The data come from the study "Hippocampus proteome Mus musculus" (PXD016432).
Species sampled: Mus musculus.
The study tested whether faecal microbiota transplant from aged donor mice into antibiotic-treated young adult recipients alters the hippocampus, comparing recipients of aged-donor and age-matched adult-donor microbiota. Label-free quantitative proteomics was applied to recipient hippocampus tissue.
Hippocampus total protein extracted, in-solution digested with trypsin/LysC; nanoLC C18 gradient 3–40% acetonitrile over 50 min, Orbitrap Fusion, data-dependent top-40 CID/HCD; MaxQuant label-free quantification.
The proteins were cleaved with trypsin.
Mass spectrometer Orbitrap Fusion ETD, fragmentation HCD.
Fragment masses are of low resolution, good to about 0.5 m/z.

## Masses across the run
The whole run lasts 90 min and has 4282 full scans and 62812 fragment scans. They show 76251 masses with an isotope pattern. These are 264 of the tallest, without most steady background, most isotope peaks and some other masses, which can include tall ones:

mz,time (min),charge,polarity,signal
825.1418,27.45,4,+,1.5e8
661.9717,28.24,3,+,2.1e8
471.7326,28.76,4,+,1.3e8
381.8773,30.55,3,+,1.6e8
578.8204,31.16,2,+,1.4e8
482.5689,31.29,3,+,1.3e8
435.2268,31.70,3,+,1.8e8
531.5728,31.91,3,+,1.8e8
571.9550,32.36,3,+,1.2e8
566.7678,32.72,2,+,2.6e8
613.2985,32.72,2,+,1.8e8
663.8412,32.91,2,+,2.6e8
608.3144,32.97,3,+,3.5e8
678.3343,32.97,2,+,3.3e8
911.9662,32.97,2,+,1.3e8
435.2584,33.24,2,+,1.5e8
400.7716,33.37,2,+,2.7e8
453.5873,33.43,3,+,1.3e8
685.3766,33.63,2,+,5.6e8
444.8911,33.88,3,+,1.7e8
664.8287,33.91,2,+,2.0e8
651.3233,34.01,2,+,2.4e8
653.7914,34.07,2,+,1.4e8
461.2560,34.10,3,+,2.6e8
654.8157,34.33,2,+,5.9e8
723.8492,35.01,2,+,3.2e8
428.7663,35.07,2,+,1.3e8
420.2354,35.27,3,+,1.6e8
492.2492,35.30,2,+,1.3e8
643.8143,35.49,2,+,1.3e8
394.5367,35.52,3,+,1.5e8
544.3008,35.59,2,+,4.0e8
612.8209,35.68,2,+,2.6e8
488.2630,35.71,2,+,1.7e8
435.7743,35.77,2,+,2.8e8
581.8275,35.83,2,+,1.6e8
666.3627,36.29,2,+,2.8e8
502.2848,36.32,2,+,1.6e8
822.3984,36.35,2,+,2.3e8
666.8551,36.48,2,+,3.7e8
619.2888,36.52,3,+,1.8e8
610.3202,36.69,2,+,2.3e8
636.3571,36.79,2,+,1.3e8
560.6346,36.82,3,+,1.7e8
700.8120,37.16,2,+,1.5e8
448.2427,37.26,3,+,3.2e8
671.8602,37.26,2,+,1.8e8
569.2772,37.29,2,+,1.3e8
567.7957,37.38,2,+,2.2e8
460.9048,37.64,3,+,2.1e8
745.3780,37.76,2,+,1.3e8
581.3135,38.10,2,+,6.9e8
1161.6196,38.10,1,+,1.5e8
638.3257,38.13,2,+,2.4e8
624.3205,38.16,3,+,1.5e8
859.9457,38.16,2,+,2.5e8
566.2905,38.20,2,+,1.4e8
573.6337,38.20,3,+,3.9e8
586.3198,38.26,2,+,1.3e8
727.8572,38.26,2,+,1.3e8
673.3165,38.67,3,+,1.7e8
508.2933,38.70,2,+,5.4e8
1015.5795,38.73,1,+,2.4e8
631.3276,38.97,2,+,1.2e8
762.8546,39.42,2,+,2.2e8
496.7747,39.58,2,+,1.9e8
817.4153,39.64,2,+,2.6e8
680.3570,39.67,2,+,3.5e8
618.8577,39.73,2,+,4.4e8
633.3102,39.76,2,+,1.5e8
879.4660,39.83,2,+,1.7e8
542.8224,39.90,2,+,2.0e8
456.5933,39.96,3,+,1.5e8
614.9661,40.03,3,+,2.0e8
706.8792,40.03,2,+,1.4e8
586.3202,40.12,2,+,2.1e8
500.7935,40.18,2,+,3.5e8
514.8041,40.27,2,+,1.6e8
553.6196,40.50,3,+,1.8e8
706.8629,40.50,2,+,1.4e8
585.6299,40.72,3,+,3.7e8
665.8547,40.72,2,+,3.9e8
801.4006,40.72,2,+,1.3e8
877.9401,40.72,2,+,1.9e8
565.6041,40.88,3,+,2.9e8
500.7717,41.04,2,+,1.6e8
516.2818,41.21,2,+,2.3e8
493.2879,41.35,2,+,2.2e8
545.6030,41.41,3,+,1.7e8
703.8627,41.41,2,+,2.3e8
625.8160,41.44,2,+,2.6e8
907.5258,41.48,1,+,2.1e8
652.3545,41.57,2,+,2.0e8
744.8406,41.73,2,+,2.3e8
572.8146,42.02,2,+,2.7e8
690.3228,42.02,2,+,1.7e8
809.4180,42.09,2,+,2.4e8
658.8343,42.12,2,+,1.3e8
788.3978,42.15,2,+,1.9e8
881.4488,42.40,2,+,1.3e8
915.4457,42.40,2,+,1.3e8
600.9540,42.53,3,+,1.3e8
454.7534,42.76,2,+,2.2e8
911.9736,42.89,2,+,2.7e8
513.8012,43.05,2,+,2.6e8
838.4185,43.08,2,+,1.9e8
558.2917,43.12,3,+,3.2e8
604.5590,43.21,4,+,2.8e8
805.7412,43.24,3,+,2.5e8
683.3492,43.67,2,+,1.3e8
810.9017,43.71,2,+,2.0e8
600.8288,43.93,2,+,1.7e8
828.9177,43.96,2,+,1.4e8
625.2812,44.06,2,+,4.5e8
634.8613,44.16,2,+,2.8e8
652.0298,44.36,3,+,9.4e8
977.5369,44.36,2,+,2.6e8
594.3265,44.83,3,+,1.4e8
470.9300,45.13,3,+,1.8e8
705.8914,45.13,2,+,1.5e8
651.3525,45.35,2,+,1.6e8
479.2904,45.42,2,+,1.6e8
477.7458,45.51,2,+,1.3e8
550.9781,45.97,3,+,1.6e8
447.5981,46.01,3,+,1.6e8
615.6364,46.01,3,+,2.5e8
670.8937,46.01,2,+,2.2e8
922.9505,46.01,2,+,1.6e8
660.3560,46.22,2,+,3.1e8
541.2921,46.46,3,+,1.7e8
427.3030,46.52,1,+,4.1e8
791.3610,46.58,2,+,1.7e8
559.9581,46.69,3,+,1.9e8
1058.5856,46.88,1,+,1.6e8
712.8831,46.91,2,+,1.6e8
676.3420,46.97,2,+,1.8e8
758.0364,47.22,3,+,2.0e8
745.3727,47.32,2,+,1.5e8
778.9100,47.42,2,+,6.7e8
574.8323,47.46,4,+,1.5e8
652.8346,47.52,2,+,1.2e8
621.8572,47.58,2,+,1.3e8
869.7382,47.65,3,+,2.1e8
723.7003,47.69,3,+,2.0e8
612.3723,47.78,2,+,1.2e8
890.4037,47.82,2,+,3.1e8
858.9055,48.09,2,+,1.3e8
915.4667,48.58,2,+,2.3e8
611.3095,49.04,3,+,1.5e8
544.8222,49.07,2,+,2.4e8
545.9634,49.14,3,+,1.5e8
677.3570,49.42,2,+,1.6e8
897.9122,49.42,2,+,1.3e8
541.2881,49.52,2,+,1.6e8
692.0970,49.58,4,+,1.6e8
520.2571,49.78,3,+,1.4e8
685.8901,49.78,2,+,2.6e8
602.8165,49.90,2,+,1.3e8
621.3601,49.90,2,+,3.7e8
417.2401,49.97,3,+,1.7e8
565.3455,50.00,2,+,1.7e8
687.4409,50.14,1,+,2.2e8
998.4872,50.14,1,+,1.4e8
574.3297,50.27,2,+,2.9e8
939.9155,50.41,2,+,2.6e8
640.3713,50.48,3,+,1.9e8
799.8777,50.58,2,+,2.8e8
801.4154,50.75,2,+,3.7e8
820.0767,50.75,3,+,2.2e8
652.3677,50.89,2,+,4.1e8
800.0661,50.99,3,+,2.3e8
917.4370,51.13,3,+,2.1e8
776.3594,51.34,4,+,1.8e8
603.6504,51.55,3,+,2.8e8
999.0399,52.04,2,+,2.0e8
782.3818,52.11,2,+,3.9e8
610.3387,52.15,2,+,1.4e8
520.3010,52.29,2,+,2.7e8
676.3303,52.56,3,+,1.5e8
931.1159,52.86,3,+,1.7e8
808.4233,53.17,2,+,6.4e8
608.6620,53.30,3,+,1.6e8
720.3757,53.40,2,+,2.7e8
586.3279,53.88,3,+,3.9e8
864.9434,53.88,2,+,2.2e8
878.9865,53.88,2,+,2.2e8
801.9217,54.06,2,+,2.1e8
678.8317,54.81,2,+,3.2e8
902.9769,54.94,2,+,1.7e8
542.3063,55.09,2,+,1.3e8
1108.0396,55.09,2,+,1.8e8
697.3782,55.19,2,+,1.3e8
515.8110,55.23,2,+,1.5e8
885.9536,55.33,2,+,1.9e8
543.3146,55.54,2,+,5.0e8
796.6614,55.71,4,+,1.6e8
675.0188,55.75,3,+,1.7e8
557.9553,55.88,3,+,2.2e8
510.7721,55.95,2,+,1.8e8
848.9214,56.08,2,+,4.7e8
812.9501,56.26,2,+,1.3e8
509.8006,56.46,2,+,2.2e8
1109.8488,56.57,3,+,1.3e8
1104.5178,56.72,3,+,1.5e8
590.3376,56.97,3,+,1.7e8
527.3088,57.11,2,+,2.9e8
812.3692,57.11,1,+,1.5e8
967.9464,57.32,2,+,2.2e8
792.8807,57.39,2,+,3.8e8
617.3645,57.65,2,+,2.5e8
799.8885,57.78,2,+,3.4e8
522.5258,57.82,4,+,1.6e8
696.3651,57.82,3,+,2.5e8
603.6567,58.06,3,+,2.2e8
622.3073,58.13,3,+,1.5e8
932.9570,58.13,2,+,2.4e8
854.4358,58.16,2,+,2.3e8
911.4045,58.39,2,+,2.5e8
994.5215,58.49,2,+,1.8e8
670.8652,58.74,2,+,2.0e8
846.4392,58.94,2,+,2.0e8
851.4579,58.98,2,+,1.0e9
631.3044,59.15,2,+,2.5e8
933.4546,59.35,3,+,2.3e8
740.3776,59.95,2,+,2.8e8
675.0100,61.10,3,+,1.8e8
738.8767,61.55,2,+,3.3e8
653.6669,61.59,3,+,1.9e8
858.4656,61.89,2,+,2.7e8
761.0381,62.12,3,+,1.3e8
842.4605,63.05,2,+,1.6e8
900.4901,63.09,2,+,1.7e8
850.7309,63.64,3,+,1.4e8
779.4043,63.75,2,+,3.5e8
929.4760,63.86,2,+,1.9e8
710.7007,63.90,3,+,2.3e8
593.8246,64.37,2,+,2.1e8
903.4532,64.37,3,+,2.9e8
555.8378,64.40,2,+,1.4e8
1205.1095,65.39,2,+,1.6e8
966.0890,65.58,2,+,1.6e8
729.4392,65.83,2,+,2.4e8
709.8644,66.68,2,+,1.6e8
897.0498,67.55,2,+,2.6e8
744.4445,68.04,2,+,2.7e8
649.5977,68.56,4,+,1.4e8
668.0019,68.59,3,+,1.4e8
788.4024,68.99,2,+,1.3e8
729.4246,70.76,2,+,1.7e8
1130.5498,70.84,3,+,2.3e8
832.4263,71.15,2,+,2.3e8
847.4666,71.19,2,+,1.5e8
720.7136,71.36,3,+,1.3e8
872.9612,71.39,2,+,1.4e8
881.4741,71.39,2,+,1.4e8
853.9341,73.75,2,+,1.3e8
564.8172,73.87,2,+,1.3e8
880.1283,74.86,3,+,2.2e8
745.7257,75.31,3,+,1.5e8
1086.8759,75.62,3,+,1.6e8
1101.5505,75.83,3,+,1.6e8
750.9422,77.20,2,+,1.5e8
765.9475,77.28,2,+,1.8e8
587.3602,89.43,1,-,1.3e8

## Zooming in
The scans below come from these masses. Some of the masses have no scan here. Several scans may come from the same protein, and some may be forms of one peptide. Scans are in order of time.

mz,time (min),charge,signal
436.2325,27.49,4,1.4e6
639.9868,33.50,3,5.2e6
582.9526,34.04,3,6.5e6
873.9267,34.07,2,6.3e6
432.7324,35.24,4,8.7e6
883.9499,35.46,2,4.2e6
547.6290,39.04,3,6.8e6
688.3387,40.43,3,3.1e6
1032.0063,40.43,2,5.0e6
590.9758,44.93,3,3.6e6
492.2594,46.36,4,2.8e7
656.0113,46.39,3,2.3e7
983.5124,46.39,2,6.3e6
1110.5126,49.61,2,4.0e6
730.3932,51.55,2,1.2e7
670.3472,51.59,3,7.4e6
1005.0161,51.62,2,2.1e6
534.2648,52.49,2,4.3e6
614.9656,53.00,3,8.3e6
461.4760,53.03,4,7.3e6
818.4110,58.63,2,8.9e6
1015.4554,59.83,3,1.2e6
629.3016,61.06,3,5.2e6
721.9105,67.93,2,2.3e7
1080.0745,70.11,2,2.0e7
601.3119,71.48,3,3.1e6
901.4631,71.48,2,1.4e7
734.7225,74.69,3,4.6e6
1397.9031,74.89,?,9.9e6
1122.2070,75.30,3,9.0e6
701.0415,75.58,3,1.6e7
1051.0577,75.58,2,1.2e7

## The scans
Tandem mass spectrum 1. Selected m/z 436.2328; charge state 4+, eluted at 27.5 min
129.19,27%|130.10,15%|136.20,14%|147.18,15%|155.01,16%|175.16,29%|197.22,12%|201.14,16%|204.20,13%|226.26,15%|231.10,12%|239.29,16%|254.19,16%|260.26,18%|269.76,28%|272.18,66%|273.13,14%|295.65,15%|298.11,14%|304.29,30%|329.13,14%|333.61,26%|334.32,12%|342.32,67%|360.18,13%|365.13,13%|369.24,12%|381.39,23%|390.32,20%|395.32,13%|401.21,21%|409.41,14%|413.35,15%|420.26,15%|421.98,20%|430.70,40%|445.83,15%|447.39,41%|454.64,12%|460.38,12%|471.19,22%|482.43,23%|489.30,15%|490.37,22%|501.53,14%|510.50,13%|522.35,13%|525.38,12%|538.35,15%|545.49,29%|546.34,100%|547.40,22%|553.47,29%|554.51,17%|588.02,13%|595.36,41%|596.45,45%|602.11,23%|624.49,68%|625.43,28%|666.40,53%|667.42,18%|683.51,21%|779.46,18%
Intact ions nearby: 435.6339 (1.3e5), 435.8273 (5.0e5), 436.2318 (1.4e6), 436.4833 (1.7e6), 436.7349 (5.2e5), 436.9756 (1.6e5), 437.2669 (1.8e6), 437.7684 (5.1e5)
Possible peptides: {"[+57.0215]-KHQALQAEIAGHEPR": "40%", "KH[+57.0215]QALQAEIAGHEPR": "30%"}
Localization is not certain.
Peak identities for the leading candidate: [(272.18, "y2"), (666.40, "y6"), (595.36, "y5"), (175.16, "y1"), (482.43, "b8 2+"), (490.37, "y9 2+"), (401.21, "y3"), (390.32, "y7 2+"), (779.46, "y7"), (667.42, "y6 iso1"), (254.19, "y2-H2O"), (538.35, "y4"), (226.26, "b3 2+"), (522.35, "b4")]

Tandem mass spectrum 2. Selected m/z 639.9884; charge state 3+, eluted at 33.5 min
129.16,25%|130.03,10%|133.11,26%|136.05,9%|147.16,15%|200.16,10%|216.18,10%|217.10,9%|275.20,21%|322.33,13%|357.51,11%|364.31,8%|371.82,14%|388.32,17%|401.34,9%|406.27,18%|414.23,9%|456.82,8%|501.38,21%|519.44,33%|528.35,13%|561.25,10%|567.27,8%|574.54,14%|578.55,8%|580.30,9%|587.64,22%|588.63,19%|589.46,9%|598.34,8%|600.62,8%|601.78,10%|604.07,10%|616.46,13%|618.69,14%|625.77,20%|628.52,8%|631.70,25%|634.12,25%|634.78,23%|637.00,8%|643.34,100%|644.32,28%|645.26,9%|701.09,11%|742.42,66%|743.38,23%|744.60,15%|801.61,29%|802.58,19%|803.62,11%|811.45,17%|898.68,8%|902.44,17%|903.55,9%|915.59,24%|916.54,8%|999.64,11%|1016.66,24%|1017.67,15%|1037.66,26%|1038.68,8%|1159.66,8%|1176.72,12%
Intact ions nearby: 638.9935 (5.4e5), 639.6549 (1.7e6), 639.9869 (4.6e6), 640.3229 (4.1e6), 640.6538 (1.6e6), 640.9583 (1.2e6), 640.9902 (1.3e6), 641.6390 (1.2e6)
Possible peptides: {"[+43.0058]-DRVNDVC[+57.0215]TNGQDLIKK": "85%"}
Peak identities: [(643.34, "b5"), (742.42, "b6"), (801.61, "y7"), (644.32, "b5 iso1"), (129.16, "y1-H2O"), (634.12, "parent-H2O 3+"), (1016.66, "y9"), (915.59, "y8"), (743.38, "b6 iso1"), (587.64, "y15 3+ or b10 2+"), (501.38, "y4"), (275.20, "y2"), (902.44, "b7"), (388.32, "y3"), (147.16, "y1"), (1017.67, "y9 iso1"), (371.82, "b6 2+"), (616.46, "y5"), (322.33, "b5 2+"), (528.35, "b4"), (1176.72, "y10"), (999.64, "y9-NH3"), (414.23, "b3"), (903.55, "b7 iso1"), (401.34, "y7 2+"), (916.54, "y8 iso1"), (1159.66, "y10-NH3"), (898.68, "y8-NH3")]

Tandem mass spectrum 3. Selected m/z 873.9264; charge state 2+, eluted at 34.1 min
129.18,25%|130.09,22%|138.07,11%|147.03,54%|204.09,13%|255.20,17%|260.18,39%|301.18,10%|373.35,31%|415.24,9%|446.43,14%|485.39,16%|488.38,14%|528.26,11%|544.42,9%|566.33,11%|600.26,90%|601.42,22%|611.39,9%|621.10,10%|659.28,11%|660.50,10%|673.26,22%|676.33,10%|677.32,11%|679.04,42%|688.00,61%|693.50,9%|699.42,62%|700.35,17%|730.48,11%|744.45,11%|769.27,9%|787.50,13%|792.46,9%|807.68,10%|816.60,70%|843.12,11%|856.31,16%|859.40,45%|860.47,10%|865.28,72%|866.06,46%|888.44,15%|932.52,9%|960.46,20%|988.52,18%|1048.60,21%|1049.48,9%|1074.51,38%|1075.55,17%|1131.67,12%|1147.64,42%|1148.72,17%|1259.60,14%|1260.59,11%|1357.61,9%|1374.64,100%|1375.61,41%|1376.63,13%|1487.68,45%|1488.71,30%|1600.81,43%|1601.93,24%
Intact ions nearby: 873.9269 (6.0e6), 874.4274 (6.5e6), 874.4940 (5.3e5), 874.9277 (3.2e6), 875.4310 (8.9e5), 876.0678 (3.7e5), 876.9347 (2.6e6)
Possible peptides: {"DRVNDVC[+57.0215]TNGQDLIK": "99%"}
Peak identities: [(1374.64, "b12"), (600.26, "b5"), (865.28, "parent-H2O 2+"), (816.60, "y14 2+"), (699.42, "b6"), (688.00, "b12 2+"), (147.03, "y1"), (859.40, "b7"), (1487.68, "b13"), (1600.81, "b14"), (1147.64, "y10"), (1375.61, "b12 iso1"), (260.18, "y2"), (1074.51, "b9"), (373.35, "y3"), (1488.71, "b13 iso1"), (129.18, "y1-H2O"), (1601.93, "b14 iso1"), (601.42, "b5 iso1"), (1048.60, "y9"), (960.46, "b8"), (255.20, "b2-NH3"), (1075.55, "b9 iso1"), (1148.72, "y10 iso1"), (700.35, "b6 iso1"), (485.39, "b4"), (888.44, "y8"), (1259.60, "b11"), (488.38, "y4"), (787.50, "y7"), (1131.67, "b10"), (1260.59, "b11 iso1"), (566.33, "b10 2+"), (744.45, "b13 2+"), (860.47, "b7 iso1"), (1357.61, "b12-NH3"), (1049.48, "y9 iso1"), (932.52, "a8")]

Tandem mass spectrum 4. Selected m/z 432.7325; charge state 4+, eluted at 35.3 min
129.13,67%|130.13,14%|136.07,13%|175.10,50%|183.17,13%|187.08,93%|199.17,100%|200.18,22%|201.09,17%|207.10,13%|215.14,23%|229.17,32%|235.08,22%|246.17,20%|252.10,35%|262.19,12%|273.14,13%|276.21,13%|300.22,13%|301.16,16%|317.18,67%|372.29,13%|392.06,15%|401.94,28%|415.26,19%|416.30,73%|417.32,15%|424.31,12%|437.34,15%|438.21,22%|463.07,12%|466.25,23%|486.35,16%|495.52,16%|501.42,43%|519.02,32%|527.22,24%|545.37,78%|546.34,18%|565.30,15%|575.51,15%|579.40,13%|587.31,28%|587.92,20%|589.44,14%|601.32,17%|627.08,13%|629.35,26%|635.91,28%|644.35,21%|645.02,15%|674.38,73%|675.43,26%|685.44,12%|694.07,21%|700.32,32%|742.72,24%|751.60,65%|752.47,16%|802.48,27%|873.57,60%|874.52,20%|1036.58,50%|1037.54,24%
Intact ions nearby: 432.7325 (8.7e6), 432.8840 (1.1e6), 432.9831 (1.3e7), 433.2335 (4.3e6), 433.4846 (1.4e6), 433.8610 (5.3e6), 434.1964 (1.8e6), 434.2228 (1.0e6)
Possible peptides: {"LIDVNHYAKEEVAAR": "99%"}
Peak identities: [(199.17, "a2"), (545.37, "y5"), (416.30, "y4"), (674.38, "y6"), (317.18, "y3"), (751.60, "y13 2+"), (873.57, "y8"), (1036.58, "y9"), (175.10, "y1"), (501.42, "y13 3+"), (229.17, "y2-NH3"), (401.94, "y7 2+"), (587.31, "y10 2+"), (802.48, "y7"), (675.43, "y6 iso1"), (1037.54, "y9 iso1"), (644.35, "y11 2+"), (694.07, "y12 2+"), (874.52, "y8 iso1"), (246.17, "y2"), (546.34, "y5 iso1"), (417.32, "y4 iso1"), (437.34, "y8 2+"), (136.07, "imm(Y)"), (273.14, "y5 2+"), (300.22, "y3-NH3")]

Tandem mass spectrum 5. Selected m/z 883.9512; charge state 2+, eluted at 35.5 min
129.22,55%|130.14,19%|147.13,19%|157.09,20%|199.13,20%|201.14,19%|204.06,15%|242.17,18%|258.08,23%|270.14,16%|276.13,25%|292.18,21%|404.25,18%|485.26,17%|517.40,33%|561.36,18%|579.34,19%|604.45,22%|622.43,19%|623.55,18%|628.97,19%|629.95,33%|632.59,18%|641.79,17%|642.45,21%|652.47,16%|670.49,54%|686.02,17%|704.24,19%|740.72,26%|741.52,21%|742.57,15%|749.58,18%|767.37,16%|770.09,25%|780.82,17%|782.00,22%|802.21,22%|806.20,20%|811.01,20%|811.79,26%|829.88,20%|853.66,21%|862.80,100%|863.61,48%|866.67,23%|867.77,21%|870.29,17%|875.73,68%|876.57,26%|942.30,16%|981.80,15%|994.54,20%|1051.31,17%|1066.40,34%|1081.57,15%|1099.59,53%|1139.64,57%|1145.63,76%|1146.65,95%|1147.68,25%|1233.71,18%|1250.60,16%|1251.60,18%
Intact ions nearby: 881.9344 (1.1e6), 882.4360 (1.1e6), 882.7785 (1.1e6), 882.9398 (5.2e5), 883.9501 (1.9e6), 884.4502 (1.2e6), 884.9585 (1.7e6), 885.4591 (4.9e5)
Possible peptides: {"[+43.0058]-LIQSHPESAEDLKEK": "85%"}
Peak identities: [(1145.63, "y10"), (129.22, "a1"), (517.40, "y4"), (276.13, "y2"), (604.45, "b5-H2O"), (806.20, "y14 2+"), (157.09, "b1"), (622.43, "b5"), (147.13, "y1"), (404.25, "y3"), (242.17, "a2"), (632.59, "y5"), (749.58, "y13 2+"), (485.26, "b4"), (641.79, "y11 2+"), (270.14, "b2"), (1250.60, "b11")]

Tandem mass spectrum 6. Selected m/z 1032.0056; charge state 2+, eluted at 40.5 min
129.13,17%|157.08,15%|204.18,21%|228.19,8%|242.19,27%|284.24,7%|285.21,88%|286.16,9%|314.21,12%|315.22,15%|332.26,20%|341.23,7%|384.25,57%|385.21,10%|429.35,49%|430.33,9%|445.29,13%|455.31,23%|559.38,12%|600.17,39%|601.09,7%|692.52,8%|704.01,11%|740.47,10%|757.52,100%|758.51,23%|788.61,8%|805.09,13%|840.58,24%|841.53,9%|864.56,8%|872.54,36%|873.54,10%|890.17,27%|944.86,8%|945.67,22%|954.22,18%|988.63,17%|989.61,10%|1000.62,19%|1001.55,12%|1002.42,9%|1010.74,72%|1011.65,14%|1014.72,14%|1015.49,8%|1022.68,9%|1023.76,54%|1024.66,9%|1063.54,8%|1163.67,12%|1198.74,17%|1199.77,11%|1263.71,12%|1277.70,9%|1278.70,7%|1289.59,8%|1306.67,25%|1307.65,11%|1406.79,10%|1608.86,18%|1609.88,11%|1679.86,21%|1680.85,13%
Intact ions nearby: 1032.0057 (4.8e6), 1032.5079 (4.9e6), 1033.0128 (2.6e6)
Possible peptides: {"[+43.0058]-LQVASDENYKDPTNLQGK": "85%"}
Peak identities: [(757.52, "y7"), (285.21, "b2"), (384.25, "b3"), (872.54, "y8"), (890.17, "y16 2+"), (1306.67, "b11"), (840.58, "y15 2+"), (455.31, "b4"), (758.51, "y7 iso1"), (204.18, "y2"), (1679.86, "y15"), (332.26, "y3"), (1000.62, "y9"), (1608.86, "y14"), (954.22, "y17 2+"), (129.13, "a1 or y1-H2O"), (157.08, "b1"), (315.22, "y3-NH3"), (1680.85, "y15 iso1"), (805.09, "y14 2+"), (445.29, "y4"), (314.21, "y3-H2O"), (1163.67, "y10"), (1001.55, "y9 iso1"), (559.38, "y5"), (1609.88, "y14 iso1"), (1307.65, "b11 iso1"), (704.01, "y12 2+"), (1406.79, "y12"), (385.21, "b3 iso1"), (873.54, "y8 iso1"), (740.47, "y7-NH3"), (1277.70, "y11"), (1289.59, "b11-NH3"), (1063.54, "b9")]

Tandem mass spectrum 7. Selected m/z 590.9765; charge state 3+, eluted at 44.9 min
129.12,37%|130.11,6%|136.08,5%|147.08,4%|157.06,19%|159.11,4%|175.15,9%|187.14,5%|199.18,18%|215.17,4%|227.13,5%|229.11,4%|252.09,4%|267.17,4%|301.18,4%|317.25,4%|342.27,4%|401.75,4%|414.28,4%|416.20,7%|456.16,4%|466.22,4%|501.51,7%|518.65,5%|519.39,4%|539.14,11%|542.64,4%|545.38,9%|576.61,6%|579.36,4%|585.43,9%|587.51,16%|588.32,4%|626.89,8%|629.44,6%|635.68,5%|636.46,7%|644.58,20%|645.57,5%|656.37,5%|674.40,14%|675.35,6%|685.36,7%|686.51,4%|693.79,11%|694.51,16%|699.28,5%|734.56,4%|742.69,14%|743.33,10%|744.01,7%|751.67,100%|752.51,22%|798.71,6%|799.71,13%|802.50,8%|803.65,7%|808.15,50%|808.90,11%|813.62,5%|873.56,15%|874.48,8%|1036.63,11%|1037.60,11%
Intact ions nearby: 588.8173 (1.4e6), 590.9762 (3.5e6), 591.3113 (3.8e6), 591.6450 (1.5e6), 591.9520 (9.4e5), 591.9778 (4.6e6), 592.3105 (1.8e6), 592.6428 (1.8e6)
Relative to scan 4, the neutral mass is about 43.01 Da heavier. The peaks in common include scan 4's y7, y7 2+, y8, y9, y10 2+, y11 2+, y12 2+ and y13 2+.
Possible peptides: {"[+43.0058]-LIDVNHYAKEEVAAR": "90%"}
Peak identities: [(751.67, "y13 2+"), (808.15, "y14 2+"), (129.12, "a1"), (644.58, "y11 2+"), (157.06, "b1"), (587.51, "y10 2+"), (873.56, "y8"), (674.40, "y6"), (539.14, "y14 3+"), (693.79, "y12 2+"), (1036.63, "y9"), (545.38, "y5"), (175.15, "y1"), (874.48, "y8 iso1"), (802.50, "y7"), (675.35, "y6 iso1"), (136.08, "imm(Y)"), (656.37, "y6-H2O"), (317.25, "y3"), (159.11, "y3 2+"), (401.75, "y7 2+")]

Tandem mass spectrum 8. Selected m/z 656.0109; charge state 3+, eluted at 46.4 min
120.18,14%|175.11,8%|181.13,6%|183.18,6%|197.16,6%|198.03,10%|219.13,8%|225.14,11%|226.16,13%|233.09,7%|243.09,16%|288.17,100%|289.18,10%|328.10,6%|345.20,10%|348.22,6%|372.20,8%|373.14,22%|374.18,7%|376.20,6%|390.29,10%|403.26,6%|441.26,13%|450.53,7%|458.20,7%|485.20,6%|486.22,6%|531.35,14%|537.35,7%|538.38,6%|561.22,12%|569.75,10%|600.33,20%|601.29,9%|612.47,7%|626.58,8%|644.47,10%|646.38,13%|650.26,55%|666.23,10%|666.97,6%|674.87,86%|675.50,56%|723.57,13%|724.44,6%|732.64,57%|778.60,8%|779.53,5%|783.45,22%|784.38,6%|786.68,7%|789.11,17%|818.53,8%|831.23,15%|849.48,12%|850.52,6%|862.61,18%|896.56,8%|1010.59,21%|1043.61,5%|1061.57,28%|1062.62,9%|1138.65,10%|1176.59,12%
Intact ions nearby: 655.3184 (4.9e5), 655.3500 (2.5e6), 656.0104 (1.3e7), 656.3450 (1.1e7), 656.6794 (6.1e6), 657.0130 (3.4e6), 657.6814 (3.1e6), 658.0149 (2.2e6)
Possible peptides: {"QNFIDPLQNLHDKDLR": "99%"}
Peak identities: [(288.17, "y2"), (674.87, "y11 2+"), (732.64, "y12 2+"), (650.26, "parent-H2O 3+"), (373.14, "b3-NH3"), (783.45, "y6"), (1010.59, "y8"), (600.33, "b5-H2O"), (862.61, "y14 2+"), (789.11, "y13 2+"), (243.09, "b2"), (120.18, "imm(F)"), (531.35, "y4"), (226.16, "b2-NH3"), (723.57, "y12-H2O 2+"), (646.38, "y5"), (225.14, "b2-H2O"), (390.29, "b3"), (569.75, "y9 2+"), (1138.65, "y9"), (626.58, "y10 2+"), (175.11, "y1"), (896.56, "y7"), (372.20, "b3-H2O"), (374.18, "b3-NH3 iso1"), (486.22, "b4-NH3"), (403.26, "y3"), (784.38, "y6 iso1"), (485.20, "b4-H2O")]

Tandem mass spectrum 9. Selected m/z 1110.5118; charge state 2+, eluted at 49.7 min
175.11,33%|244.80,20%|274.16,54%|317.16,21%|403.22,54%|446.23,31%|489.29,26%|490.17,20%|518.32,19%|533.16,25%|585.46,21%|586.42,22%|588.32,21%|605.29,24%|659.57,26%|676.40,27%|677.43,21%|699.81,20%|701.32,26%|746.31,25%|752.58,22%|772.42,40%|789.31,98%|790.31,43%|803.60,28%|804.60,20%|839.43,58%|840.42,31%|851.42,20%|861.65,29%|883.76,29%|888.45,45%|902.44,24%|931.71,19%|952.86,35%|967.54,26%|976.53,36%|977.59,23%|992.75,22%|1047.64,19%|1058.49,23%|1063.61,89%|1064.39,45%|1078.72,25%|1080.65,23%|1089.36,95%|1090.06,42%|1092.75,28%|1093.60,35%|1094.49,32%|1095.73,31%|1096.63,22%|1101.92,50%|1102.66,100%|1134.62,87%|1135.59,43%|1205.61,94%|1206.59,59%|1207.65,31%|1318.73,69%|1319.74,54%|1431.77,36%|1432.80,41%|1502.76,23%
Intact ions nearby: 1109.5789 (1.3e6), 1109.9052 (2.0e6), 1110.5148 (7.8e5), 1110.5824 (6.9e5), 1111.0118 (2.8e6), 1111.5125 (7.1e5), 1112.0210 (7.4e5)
Possible peptides: {"[+43.0058]-SADESGQALLAASHYASDEVR": "70%"}
Peak identities: [(789.31, "b8"), (1205.61, "y11"), (1063.61, "y9"), (1134.62, "y10"), (1318.73, "y12"), (1206.59, "y11 iso1"), (839.43, "y7"), (274.16, "y2"), (403.22, "y3"), (1319.74, "y12 iso1"), (1101.92, "parent-H2O 2+"), (1135.59, "y10 iso1"), (790.31, "b8 iso1"), (772.42, "b8-NH3"), (976.53, "y8"), (1431.77, "y13"), (175.11, "y1"), (840.42, "y7 iso1"), (446.23, "b4"), (676.40, "y6"), (701.32, "b7-NH3"), (533.16, "b5"), (605.29, "y5"), (902.44, "b9"), (1502.76, "y14"), (977.59, "y8 iso1"), (317.16, "b3"), (588.32, "y5-NH3"), (518.32, "y4")]

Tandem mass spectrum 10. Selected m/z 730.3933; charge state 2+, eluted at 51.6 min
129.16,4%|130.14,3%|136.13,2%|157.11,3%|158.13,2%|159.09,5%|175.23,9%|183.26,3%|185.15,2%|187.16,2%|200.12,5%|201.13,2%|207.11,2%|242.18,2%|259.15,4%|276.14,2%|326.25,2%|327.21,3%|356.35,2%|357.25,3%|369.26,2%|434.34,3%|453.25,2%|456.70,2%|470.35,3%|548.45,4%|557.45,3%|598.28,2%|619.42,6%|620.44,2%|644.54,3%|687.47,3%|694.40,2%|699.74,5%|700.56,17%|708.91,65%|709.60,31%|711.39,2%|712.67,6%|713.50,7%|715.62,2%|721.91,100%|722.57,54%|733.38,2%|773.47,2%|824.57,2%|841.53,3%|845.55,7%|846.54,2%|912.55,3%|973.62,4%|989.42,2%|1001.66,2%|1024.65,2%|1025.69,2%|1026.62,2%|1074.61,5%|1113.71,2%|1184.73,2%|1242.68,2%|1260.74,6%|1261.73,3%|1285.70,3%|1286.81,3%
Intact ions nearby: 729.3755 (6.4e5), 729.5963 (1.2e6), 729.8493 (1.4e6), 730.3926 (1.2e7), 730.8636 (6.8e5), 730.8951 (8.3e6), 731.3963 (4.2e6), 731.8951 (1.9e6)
Possible peptides: {"[+43.0058]-RWTQLLANSATR": "85%"}
Peak identities: [(700.56, "a5"), (175.23, "y1"), (845.55, "y8"), (1260.74, "y11"), (619.42, "y6"), (200.12, "b1"), (1074.61, "y10"), (159.09, "imm(W)"), (548.45, "y5"), (259.15, "y2-NH3"), (973.62, "y9"), (470.35, "b3-NH3"), (912.55, "b7"), (841.53, "b6"), (157.11, "y1-H2O"), (434.34, "y4"), (1261.73, "y11 iso1"), (1285.70, "b11"), (711.39, "b5-NH3"), (1184.73, "b10"), (846.54, "y8 iso1"), (1026.62, "b8"), (1113.71, "b9"), (620.44, "y6 iso1"), (1242.68, "y11-H2O"), (369.26, "b2-NH3")]

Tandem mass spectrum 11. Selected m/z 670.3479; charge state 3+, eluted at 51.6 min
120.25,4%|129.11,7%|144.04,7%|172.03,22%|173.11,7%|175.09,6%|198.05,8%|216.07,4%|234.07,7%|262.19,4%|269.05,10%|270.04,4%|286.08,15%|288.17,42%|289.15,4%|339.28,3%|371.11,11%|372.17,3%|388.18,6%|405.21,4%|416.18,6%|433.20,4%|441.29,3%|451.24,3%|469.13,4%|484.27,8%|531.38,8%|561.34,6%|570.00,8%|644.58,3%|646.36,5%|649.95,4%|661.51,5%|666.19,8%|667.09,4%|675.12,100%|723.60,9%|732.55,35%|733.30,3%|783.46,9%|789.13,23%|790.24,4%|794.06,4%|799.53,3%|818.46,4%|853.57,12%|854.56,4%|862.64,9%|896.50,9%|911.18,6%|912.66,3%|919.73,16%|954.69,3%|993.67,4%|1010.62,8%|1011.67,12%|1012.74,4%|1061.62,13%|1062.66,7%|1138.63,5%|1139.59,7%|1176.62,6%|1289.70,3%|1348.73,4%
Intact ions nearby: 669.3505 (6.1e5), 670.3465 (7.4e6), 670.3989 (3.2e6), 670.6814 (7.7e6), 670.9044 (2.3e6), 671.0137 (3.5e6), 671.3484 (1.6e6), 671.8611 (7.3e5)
Compared with scan 8, this peptide measures about 43.01 Da heavier. Recurring here: that scan's y7, y8, y9, y9 2+, y11 2+, y12 2+, y13 2+ and y14 2+. Moved by the same mass: that scan's b2 to 286.08, b3 to 433.20.
Possible peptides: {"[+43.0058]-QNFIDPLQNLHDKDLR": "85%"}
Peak identities: [(675.12, "y11 2+"), (288.17, "y2"), (732.55, "y12 2+"), (789.13, "y13 2+"), (172.03, "b1"), (919.73, "y15 2+"), (286.08, "b2"), (853.57, "y14-H2O 2+ or b7-H2O"), (269.05, "b2-NH3"), (783.46, "y6"), (862.64, "y14 2+"), (896.50, "y7"), (723.60, "y12-H2O 2+"), (1010.62, "y8"), (531.38, "y4"), (570.00, "y9 2+"), (144.04, "a1"), (416.18, "b3-NH3"), (175.09, "y1"), (646.36, "y5"), (1138.63, "y9"), (405.21, "a3"), (433.20, "b3"), (1348.73, "y11")]

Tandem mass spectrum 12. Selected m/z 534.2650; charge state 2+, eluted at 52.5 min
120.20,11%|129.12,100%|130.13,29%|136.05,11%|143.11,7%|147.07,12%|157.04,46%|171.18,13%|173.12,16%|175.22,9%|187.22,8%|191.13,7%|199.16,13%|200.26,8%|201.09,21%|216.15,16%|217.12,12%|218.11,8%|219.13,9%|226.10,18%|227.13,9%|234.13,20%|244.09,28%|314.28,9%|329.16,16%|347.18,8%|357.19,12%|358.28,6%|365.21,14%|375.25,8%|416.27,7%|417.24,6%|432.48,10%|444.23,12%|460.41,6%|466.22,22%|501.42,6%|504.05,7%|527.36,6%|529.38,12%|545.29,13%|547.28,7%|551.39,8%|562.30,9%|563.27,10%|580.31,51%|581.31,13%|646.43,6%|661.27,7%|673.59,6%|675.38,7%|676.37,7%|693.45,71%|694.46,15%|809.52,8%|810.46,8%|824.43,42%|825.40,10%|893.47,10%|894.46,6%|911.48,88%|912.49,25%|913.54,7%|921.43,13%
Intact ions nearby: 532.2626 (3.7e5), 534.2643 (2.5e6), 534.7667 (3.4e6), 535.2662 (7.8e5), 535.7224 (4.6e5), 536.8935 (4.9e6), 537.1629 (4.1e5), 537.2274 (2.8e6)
Possible peptides: {"[+43.0058]-LSMINTMSK": "90%"}
Peak identities: [(129.12, "a1"), (911.48, "y8"), (693.45, "y6"), (580.31, "y5"), (157.04, "b1"), (824.43, "y7"), (244.09, "b2"), (912.49, "y8 iso1"), (466.22, "y4"), (234.13, "y2"), (226.10, "b2-H2O"), (216.15, "a2 or y2-H2O"), (694.46, "y6 iso1"), (365.21, "y3"), (921.43, "b8"), (581.31, "y5 iso1"), (357.19, "b3-H2O"), (147.07, "y1"), (893.47, "y8-H2O or a8"), (825.40, "y7 iso1"), (563.27, "y5-NH3"), (562.30, "y5-H2O"), (375.25, "b3"), (676.37, "y6-NH3")]

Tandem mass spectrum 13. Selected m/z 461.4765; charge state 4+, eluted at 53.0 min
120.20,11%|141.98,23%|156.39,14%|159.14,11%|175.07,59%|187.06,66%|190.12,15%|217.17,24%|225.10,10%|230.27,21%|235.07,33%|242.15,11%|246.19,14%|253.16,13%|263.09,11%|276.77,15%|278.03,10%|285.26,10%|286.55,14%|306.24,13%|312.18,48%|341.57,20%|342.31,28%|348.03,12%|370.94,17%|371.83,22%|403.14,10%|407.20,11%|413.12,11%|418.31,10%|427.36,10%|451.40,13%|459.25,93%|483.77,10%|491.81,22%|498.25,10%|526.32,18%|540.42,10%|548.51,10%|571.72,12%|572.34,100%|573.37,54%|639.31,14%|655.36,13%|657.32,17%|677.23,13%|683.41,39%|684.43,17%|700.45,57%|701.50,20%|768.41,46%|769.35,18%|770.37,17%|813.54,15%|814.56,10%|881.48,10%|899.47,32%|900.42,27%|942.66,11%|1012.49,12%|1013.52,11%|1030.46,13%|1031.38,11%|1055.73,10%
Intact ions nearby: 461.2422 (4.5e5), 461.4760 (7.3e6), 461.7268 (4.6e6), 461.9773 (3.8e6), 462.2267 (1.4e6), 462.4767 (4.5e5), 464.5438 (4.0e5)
Possible peptides: {"MMLDHC[+57.0215]LELQLFHR": "99%"}
Peak identities: [(572.34, "y4"), (459.25, "y3"), (175.07, "y1"), (700.45, "y5"), (312.18, "y2"), (683.41, "y5-NH3"), (235.07, "a2"), (230.27, "y3 2+"), (701.50, "y5 iso1"), (684.43, "y5-NH3 iso1"), (813.54, "y6"), (1030.46, "b8"), (451.40, "b7 2+"), (263.09, "b2"), (942.66, "y7"), (407.20, "y6 2+"), (1031.38, "b8 iso1"), (120.20, "imm(F)"), (1055.73, "y8")]

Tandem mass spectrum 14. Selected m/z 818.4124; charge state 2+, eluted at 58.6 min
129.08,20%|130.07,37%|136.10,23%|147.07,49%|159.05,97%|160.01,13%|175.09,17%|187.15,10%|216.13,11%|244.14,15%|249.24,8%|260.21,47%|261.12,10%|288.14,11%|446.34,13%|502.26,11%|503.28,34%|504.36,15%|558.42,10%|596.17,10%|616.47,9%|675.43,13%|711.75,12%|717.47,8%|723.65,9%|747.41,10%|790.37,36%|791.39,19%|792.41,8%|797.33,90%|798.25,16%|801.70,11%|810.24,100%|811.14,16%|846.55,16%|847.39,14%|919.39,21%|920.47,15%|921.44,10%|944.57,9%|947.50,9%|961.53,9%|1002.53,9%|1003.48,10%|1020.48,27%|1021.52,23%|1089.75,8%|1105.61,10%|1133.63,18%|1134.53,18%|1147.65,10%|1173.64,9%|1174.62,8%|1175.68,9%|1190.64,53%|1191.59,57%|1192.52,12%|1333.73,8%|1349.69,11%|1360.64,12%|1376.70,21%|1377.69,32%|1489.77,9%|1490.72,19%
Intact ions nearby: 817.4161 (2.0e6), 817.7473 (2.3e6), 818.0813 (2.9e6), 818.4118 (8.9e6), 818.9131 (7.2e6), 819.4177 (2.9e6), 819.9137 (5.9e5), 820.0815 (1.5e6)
Possible peptides: {"[+43.0058]-FNRDVDETIGWIK": "80%"}
Peak identities: [(810.24, "parent-NH3 2+"), (159.05, "imm(W)"), (1190.64, "b10"), (147.07, "y1"), (260.21, "y2"), (130.07, "y1-NH3"), (790.37, "b6"), (503.28, "y4"), (1020.48, "b8"), (1376.70, "b11"), (919.39, "b7"), (129.08, "y1-H2O"), (791.39, "b6 iso1"), (1133.63, "b9"), (846.55, "y7"), (920.47, "b7 iso1"), (504.36, "y4 iso1"), (446.34, "y3"), (675.43, "b5"), (288.14, "b2-NH3"), (1003.48, "b8-NH3"), (558.42, "b4-H2O or b9-H2O 2+"), (723.65, "y12 2+"), (1002.53, "b8-H2O"), (1489.77, "b12"), (1173.64, "b10-NH3"), (961.53, "y8"), (1175.68, "y10"), (616.47, "y5"), (717.47, "y6"), (1174.62, "b10-NH3 iso1")]

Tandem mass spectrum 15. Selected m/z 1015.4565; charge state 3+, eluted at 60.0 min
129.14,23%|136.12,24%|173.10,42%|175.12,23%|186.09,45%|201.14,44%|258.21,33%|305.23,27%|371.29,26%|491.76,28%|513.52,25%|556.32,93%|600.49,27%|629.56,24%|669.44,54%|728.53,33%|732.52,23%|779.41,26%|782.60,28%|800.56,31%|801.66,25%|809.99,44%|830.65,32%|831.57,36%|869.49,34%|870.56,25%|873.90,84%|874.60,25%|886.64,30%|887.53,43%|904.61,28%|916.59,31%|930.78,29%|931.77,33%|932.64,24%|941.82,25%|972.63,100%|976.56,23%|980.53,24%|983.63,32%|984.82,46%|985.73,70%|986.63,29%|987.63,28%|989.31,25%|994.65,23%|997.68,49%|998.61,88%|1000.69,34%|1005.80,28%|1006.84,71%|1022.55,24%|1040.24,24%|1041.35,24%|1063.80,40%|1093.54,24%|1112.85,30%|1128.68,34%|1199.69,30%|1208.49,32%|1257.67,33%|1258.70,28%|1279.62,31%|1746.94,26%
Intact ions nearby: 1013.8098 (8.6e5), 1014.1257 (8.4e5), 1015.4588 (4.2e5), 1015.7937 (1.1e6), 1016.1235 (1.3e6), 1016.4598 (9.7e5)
Possible peptides: {"[+43.0058]-RQDLEDSLQAQQYFADANEAESWMR": "75%"}
Peak identities: [(556.32, "b4"), (809.99, "b13 2+"), (887.53, "b7"), (1128.68, "b9"), (869.49, "b7-H2O"), (1000.69, "b8"), (728.53, "b12 2+"), (1208.49, "y10"), (800.56, "b6"), (1279.62, "y11"), (1199.69, "b10"), (782.60, "b6-H2O"), (600.49, "b10 2+"), (779.41, "y6"), (874.60, "b14-H2O 2+"), (136.12, "imm(Y)"), (1093.54, "y9"), (1022.55, "y8"), (175.12, "y1"), (976.56, "b16 2+")]

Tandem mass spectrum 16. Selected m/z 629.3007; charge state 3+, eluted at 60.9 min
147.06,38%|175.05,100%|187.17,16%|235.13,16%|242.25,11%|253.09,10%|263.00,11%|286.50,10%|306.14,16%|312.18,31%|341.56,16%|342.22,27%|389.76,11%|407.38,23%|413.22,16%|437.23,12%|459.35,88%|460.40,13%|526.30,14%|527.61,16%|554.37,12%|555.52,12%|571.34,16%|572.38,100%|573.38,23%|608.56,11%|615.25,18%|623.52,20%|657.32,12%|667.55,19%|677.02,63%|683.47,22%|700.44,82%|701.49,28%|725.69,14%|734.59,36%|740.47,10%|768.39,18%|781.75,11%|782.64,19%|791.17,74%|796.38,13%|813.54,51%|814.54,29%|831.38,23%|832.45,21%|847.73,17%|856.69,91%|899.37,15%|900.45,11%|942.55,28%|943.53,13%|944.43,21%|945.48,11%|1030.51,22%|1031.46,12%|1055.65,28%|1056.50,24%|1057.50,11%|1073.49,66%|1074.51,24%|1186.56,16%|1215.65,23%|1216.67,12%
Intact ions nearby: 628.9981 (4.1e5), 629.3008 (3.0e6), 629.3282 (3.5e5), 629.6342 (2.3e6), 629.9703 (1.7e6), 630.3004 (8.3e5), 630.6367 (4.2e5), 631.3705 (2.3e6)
Relative to scan 13, this peptide measures about 43.00 Da heavier. Shared peaks include scan 13's y2, y3, y4, y5, y6, y7 and y8. Shifted by that mass: scan 13's b2 to 306.14, b8 to 1073.49.
Possible peptides: {"[+43.0058]-MMLDHC[+57.0215]LELQLFHR": "60%"}
Peak identities: [(175.05, "b1"), (572.38, "y4"), (856.69, "y13 2+ or b13 2+"), (459.35, "y3"), (700.44, "y5"), (791.17, "y12 2+"), (1073.49, "b8"), (677.02, "y10 2+"), (813.54, "y6"), (147.06, "a1"), (734.59, "y11 2+"), (312.18, "y2"), (814.54, "y6 iso1"), (942.55, "y7"), (701.49, "y5 iso1"), (1055.65, "y8"), (1074.51, "b8 iso1"), (1056.50, "y8 iso1"), (1215.65, "y9"), (831.38, "b6"), (407.38, "y6 2+ or b6-H2O 2+"), (573.38, "y4 iso1"), (944.43, "b7"), (623.52, "parent-H2O 3+"), (1186.56, "b9"), (306.14, "b2"), (571.34, "y13 3+ or b13 3+"), (943.53, "y7 iso1"), (460.40, "y3 iso1"), (554.37, "y4-H2O"), (1216.67, "y9 iso1"), (608.56, "y9 2+"), (945.48, "b7 iso1")]

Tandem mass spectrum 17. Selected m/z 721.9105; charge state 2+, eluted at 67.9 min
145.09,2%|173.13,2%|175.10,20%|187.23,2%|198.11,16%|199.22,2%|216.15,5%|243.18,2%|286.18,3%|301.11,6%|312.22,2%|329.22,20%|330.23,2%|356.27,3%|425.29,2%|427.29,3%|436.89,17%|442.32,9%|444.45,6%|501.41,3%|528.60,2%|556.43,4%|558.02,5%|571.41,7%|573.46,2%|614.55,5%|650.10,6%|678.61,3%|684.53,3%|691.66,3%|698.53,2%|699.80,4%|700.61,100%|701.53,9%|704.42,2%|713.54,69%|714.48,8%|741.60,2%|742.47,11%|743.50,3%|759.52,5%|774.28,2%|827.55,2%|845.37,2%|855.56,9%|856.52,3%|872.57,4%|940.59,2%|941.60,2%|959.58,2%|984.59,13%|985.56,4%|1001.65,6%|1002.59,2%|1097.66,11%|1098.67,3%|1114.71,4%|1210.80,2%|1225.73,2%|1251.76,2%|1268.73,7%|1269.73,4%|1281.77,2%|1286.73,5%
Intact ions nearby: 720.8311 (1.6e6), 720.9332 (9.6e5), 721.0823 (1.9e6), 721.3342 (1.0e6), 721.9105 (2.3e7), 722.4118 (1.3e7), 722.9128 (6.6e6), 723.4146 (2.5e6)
Possible peptides: {"[+43.0058]-TALLELWELRR": "90%"}
Peak identities: [(175.10, "y1"), (329.22, "b3"), (436.89, "y6 2+"), (198.11, "b2-H2O"), (984.59, "y7-NH3"), (742.47, "y5-NH3"), (1097.66, "y8-NH3"), (442.32, "b4"), (855.56, "y6-NH3"), (1268.73, "b10"), (571.41, "b5"), (444.45, "y3"), (1001.65, "y7"), (650.10, "y10 2+"), (614.55, "y9 2+"), (216.15, "b2"), (759.52, "y5"), (558.02, "y8 2+"), (556.43, "y4-NH3"), (1114.71, "y8"), (985.56, "y7-NH3 iso1"), (1269.73, "b10 iso1"), (872.57, "y6"), (427.29, "y3-NH3"), (1098.67, "y8-NH3 iso1"), (501.41, "y7 2+"), (743.50, "y5-NH3 iso1"), (684.53, "b6"), (856.52, "y6-NH3 iso1"), (573.46, "y4"), (1251.76, "b10-NH3"), (145.09, "b1"), (1002.59, "y7 iso1")]

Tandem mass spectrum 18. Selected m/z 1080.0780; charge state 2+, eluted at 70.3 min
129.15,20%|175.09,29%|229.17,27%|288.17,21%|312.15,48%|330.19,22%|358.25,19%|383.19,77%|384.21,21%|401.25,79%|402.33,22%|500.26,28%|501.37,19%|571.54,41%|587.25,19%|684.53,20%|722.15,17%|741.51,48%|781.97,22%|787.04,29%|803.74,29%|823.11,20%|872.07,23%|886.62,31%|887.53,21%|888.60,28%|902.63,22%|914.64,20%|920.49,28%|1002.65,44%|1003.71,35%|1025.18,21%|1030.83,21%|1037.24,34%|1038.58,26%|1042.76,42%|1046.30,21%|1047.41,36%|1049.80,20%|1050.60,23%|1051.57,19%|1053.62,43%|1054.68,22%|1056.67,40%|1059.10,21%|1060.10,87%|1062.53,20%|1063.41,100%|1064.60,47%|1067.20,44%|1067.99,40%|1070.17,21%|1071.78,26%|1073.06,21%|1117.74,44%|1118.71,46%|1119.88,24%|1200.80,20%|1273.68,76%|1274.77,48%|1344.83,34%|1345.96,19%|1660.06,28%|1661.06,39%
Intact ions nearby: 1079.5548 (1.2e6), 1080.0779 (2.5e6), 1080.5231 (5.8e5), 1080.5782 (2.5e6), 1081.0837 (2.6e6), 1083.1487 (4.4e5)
Possible peptides: {"DLTAVSNNAGVDNFGLGLLLR": "99%"}
Peak identities: [(401.25, "y3 or b4"), (383.19, "b4-H2O or y3-H2O"), (1273.68, "y12"), (1274.77, "y12 iso1"), (741.51, "y7"), (312.15, "b3-H2O"), (1002.65, "y9"), (1117.74, "y10"), (1042.76, "b11"), (571.54, "y5"), (1003.71, "y9 iso1"), (1344.83, "y13"), (886.62, "b9"), (787.04, "y15 2+"), (175.09, "y1"), (1660.06, "y16"), (888.60, "y8"), (500.26, "b5"), (229.17, "b2"), (330.19, "b3"), (887.53, "b9 iso1"), (288.17, "y2"), (684.53, "y6"), (587.25, "b6"), (1345.96, "y13 iso1")]

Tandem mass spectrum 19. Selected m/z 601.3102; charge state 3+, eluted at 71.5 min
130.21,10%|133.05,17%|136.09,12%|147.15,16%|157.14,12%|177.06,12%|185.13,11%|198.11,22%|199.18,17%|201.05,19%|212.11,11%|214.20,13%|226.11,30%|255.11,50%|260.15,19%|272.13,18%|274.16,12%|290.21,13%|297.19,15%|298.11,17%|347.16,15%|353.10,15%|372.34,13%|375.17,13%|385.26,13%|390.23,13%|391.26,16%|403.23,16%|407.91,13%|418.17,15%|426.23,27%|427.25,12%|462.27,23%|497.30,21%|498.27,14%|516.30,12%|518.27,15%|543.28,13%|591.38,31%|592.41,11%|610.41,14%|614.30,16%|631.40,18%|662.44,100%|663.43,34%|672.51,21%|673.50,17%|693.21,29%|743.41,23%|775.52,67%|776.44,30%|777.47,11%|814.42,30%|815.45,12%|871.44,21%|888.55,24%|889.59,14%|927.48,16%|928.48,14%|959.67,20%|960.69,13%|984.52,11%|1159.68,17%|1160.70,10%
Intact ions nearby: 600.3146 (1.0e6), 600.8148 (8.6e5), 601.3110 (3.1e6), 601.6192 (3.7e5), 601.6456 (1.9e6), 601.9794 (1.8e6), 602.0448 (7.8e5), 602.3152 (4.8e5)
Possible peptides: {"[+43.0058]-GPGYPQAEALLAEAMLK": "90%"}
Peak identities: [(662.44, "y6"), (775.52, "y7"), (255.11, "b3"), (663.43, "y6 iso1"), (591.38, "y5"), (776.44, "y7 iso1"), (693.21, "y13 2+"), (888.55, "y8"), (462.27, "y4"), (198.11, "b2"), (959.67, "y9"), (260.15, "y2"), (1159.68, "y11"), (391.26, "y3"), (147.15, "y1"), (418.17, "b4"), (889.59, "y8 iso1"), (390.23, "a4"), (960.69, "y9 iso1"), (136.09, "imm(Y)"), (592.41, "y5 iso1"), (1160.70, "y11 iso1")]

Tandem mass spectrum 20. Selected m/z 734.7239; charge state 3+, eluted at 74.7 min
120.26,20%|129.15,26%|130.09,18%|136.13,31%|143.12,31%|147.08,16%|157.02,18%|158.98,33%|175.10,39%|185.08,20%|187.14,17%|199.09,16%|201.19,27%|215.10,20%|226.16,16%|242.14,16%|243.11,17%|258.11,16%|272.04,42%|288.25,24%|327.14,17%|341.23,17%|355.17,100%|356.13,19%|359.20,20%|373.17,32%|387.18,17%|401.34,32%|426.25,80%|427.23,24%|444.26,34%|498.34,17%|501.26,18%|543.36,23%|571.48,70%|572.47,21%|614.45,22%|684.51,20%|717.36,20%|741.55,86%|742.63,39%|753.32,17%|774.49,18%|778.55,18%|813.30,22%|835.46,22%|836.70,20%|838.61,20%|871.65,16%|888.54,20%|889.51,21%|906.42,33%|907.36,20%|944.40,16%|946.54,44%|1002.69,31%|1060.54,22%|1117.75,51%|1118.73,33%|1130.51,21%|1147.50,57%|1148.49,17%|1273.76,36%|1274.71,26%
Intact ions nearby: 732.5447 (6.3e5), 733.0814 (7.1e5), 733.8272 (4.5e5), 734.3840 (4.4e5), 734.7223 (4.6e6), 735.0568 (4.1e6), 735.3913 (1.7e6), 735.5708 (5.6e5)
Relative to scan 18, this peptide measures about 43.01 Da heavier. The peaks in common include that scan's y2, y5, y6, y7, y8, y9, y10 and y12. Shifted by that mass: scan 18's b2 to 272.04, b3 to 373.17, b5 to 543.36.
Possible peptides: {"[+43.0058]-DLTAVSNNAGVDNFGLGLLLR": "90%"}
Peak identities: [(355.17, "b3-H2O"), (741.55, "y7"), (426.25, "b4-H2O"), (571.48, "y5"), (1117.75, "y10"), (272.04, "b2"), (175.10, "y1"), (742.63, "y7 iso1"), (1273.76, "y12"), (444.26, "b4"), (1118.73, "y10 iso1"), (158.98, "b1"), (373.17, "b3"), (401.34, "y3"), (1002.69, "y9"), (201.19, "y3 2+"), (1274.71, "y12 iso1"), (427.23, "b4-H2O iso1"), (288.25, "y2"), (543.36, "b5"), (572.47, "y5 iso1"), (684.51, "y6"), (120.26, "imm(F)"), (888.54, "y8"), (356.13, "b3-H2O iso1"), (187.14, "b3 2+")]

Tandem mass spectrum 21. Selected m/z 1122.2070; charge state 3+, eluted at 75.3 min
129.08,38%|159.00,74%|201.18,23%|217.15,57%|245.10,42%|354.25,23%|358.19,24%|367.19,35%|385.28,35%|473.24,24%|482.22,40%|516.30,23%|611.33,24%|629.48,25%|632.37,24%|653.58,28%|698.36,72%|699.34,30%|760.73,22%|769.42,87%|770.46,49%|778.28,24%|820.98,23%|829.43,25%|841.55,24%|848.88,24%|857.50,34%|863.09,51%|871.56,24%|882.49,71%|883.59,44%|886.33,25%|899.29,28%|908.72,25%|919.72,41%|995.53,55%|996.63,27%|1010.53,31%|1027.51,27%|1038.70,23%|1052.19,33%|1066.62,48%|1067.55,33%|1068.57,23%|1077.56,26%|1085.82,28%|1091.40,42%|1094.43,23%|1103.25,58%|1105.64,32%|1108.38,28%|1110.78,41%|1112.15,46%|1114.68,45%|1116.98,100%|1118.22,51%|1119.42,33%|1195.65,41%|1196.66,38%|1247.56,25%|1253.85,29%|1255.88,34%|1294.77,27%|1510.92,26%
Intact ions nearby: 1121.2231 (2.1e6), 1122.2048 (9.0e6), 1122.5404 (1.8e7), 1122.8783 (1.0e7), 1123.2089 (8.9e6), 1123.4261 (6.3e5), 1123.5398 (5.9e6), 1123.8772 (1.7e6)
Possible peptides: {"QQNFNTGIKDFDFWLSEVEALLASEDYGK": "99%"}
Peak identities: [(769.42, "y7"), (159.00, "imm(W)"), (698.36, "y6"), (882.49, "y8"), (995.53, "y9"), (770.46, "y7 iso1"), (1066.62, "y10"), (883.59, "y8 iso1"), (1195.65, "y11"), (482.22, "y4"), (129.08, "y1-H2O or b2 2+"), (1196.66, "y11 iso1"), (367.19, "y3"), (385.28, "y7 2+"), (1067.55, "y10 iso1"), (699.34, "y6 iso1"), (1085.82, "b18 2+"), (996.63, "y9 iso1"), (1294.77, "y12"), (1510.92, "y14"), (871.56, "b14 2+"), (778.28, "b13 2+"), (632.37, "b5"), (611.33, "y5"), (516.30, "b9 2+"), (354.25, "b3-NH3")]

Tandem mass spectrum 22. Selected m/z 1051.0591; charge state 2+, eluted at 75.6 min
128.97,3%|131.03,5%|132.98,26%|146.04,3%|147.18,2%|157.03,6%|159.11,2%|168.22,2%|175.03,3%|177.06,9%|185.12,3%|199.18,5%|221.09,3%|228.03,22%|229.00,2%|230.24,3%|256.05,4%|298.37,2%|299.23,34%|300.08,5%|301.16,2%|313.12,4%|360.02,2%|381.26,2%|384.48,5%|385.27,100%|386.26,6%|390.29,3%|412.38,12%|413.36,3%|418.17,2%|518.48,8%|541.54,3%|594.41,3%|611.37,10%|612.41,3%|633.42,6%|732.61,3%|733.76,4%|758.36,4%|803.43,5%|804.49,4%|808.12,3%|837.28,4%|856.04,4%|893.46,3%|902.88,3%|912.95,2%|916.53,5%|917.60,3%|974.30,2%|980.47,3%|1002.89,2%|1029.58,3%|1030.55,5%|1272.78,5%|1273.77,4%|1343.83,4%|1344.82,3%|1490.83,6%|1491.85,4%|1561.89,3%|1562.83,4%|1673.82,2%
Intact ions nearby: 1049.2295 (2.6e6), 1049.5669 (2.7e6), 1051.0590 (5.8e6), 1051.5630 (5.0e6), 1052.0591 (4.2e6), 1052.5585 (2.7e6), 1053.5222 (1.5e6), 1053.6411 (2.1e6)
Possible peptides: {"[+43.0058]-IAALQAFADQLIAVDHYAK": "90%"}
Peak identities: [(299.23, "b3"), (228.03, "b2"), (412.38, "b4"), (611.37, "b6"), (518.48, "y4"), (157.03, "b1"), (1490.83, "y13"), (633.42, "y5"), (803.43, "y7"), (916.53, "y8"), (1272.78, "y11"), (758.36, "b7"), (1343.83, "y12"), (1273.77, "y11 iso1"), (1491.85, "y13 iso1"), (1344.82, "y12 iso1"), (612.41, "b6 iso1"), (917.60, "y8 iso1"), (732.61, "y6"), (594.41, "b6-NH3"), (1561.89, "y14"), (413.36, "b4 iso1"), (1029.58, "y9"), (381.26, "y3")]

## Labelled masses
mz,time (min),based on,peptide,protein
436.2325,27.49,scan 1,[+57.0215]-KHQALQAEIAGHEPR (only a guess),"Sptan1, if the peptide is right"
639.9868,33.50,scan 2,[+43.0058]-DRVNDVC[+57.0215]TNGQDLIKK,Sptan1
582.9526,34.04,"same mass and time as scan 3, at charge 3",DRVNDVC[+57.0215]TNGQDLIK,Sptan1
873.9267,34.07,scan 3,DRVNDVC[+57.0215]TNGQDLIK,Sptan1
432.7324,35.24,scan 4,LIDVNHYAKEEVAAR,Sptan1
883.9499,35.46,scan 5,[+43.0058]-LIQSHPESAEDLKEK,Sptan1
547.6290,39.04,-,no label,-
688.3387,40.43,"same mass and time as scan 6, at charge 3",[+43.0058]-LQVASDENYKDPTNLQGK,Sptan1
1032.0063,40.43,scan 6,[+43.0058]-LQVASDENYKDPTNLQGK,Sptan1
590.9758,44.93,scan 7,[+43.0058]-LIDVNHYAKEEVAAR,Sptan1
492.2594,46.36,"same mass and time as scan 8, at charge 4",QNFIDPLQNLHDKDLR,Sh3gl2
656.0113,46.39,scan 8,QNFIDPLQNLHDKDLR,Sh3gl2
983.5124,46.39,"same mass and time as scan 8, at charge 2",QNFIDPLQNLHDKDLR,Sh3gl2
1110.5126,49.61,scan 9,[+43.0058]-SADESGQALLAASHYASDEVR (uncertain),"Sptan1, if the peptide is right"
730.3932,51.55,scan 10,[+43.0058]-RWTQLLANSATR,Sptan1
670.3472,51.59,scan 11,[+43.0058]-QNFIDPLQNLHDKDLR,Sh3gl2
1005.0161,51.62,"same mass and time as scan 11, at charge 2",[+43.0058]-QNFIDPLQNLHDKDLR,Sh3gl2
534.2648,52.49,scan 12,[+43.0058]-LSMINTMSK,Sh3gl2
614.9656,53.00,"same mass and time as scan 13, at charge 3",MMLDHC[+57.0215]LELQLFHR,Sptan1
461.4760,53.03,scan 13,MMLDHC[+57.0215]LELQLFHR,Sptan1
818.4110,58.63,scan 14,[+43.0058]-FNRDVDETIGWIK (uncertain),"Sptan1, if the peptide is right"
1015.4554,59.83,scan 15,[+43.0058]-RQDLEDSLQAQQYFADANEAESWMR (uncertain),"Sptan1, if the peptide is right"
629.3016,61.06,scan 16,[+43.0058]-MMLDHC[+57.0215]LELQLFHR (uncertain),"Sptan1, if the peptide is right"
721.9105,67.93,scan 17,[+43.0058]-TALLELWELRR,Sptan1
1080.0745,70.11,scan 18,DLTAVSNNAGVDNFGLGLLLR,Oxct1
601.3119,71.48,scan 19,[+43.0058]-GPGYPQAEALLAEAMLK,Sh3gl2
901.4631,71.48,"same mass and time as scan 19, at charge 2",[+43.0058]-GPGYPQAEALLAEAMLK,Sh3gl2
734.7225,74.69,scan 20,[+43.0058]-DLTAVSNNAGVDNFGLGLLLR,Oxct1
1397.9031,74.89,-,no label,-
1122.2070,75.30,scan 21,QQNFNTGIKDFDFWLSEVEALLASEDYGK,Sptan1
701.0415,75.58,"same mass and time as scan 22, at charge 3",[+43.0058]-IAALQAFADQLIAVDHYAK,Sptan1
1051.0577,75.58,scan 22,[+43.0058]-IAALQAFADQLIAVDHYAK,Sptan1

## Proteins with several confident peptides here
- Scans 2, 3, 4, 5, 6, 7, 10, 13, 17, 21 and 22: 10 peptides of Spectrin alpha chain, non-erythrocytic 1 (Sptan1, P16546). These scans cover residues 64-81, 450-460, 638-652, 1299-1313, 1439-1452, 1501-1519, 1660-1688, 1924-1939 and 2064-2075 of its 2472 residues. Scans 1, 9, 14, 15 and 16 may belong here too.
- Scans 8, 11, 12 and 19: 3 peptides of Endophilin-A1 (Sh3gl2, Q62420). These scans cover residues 68-76, 83-99 and 137-152 of its 352 residues.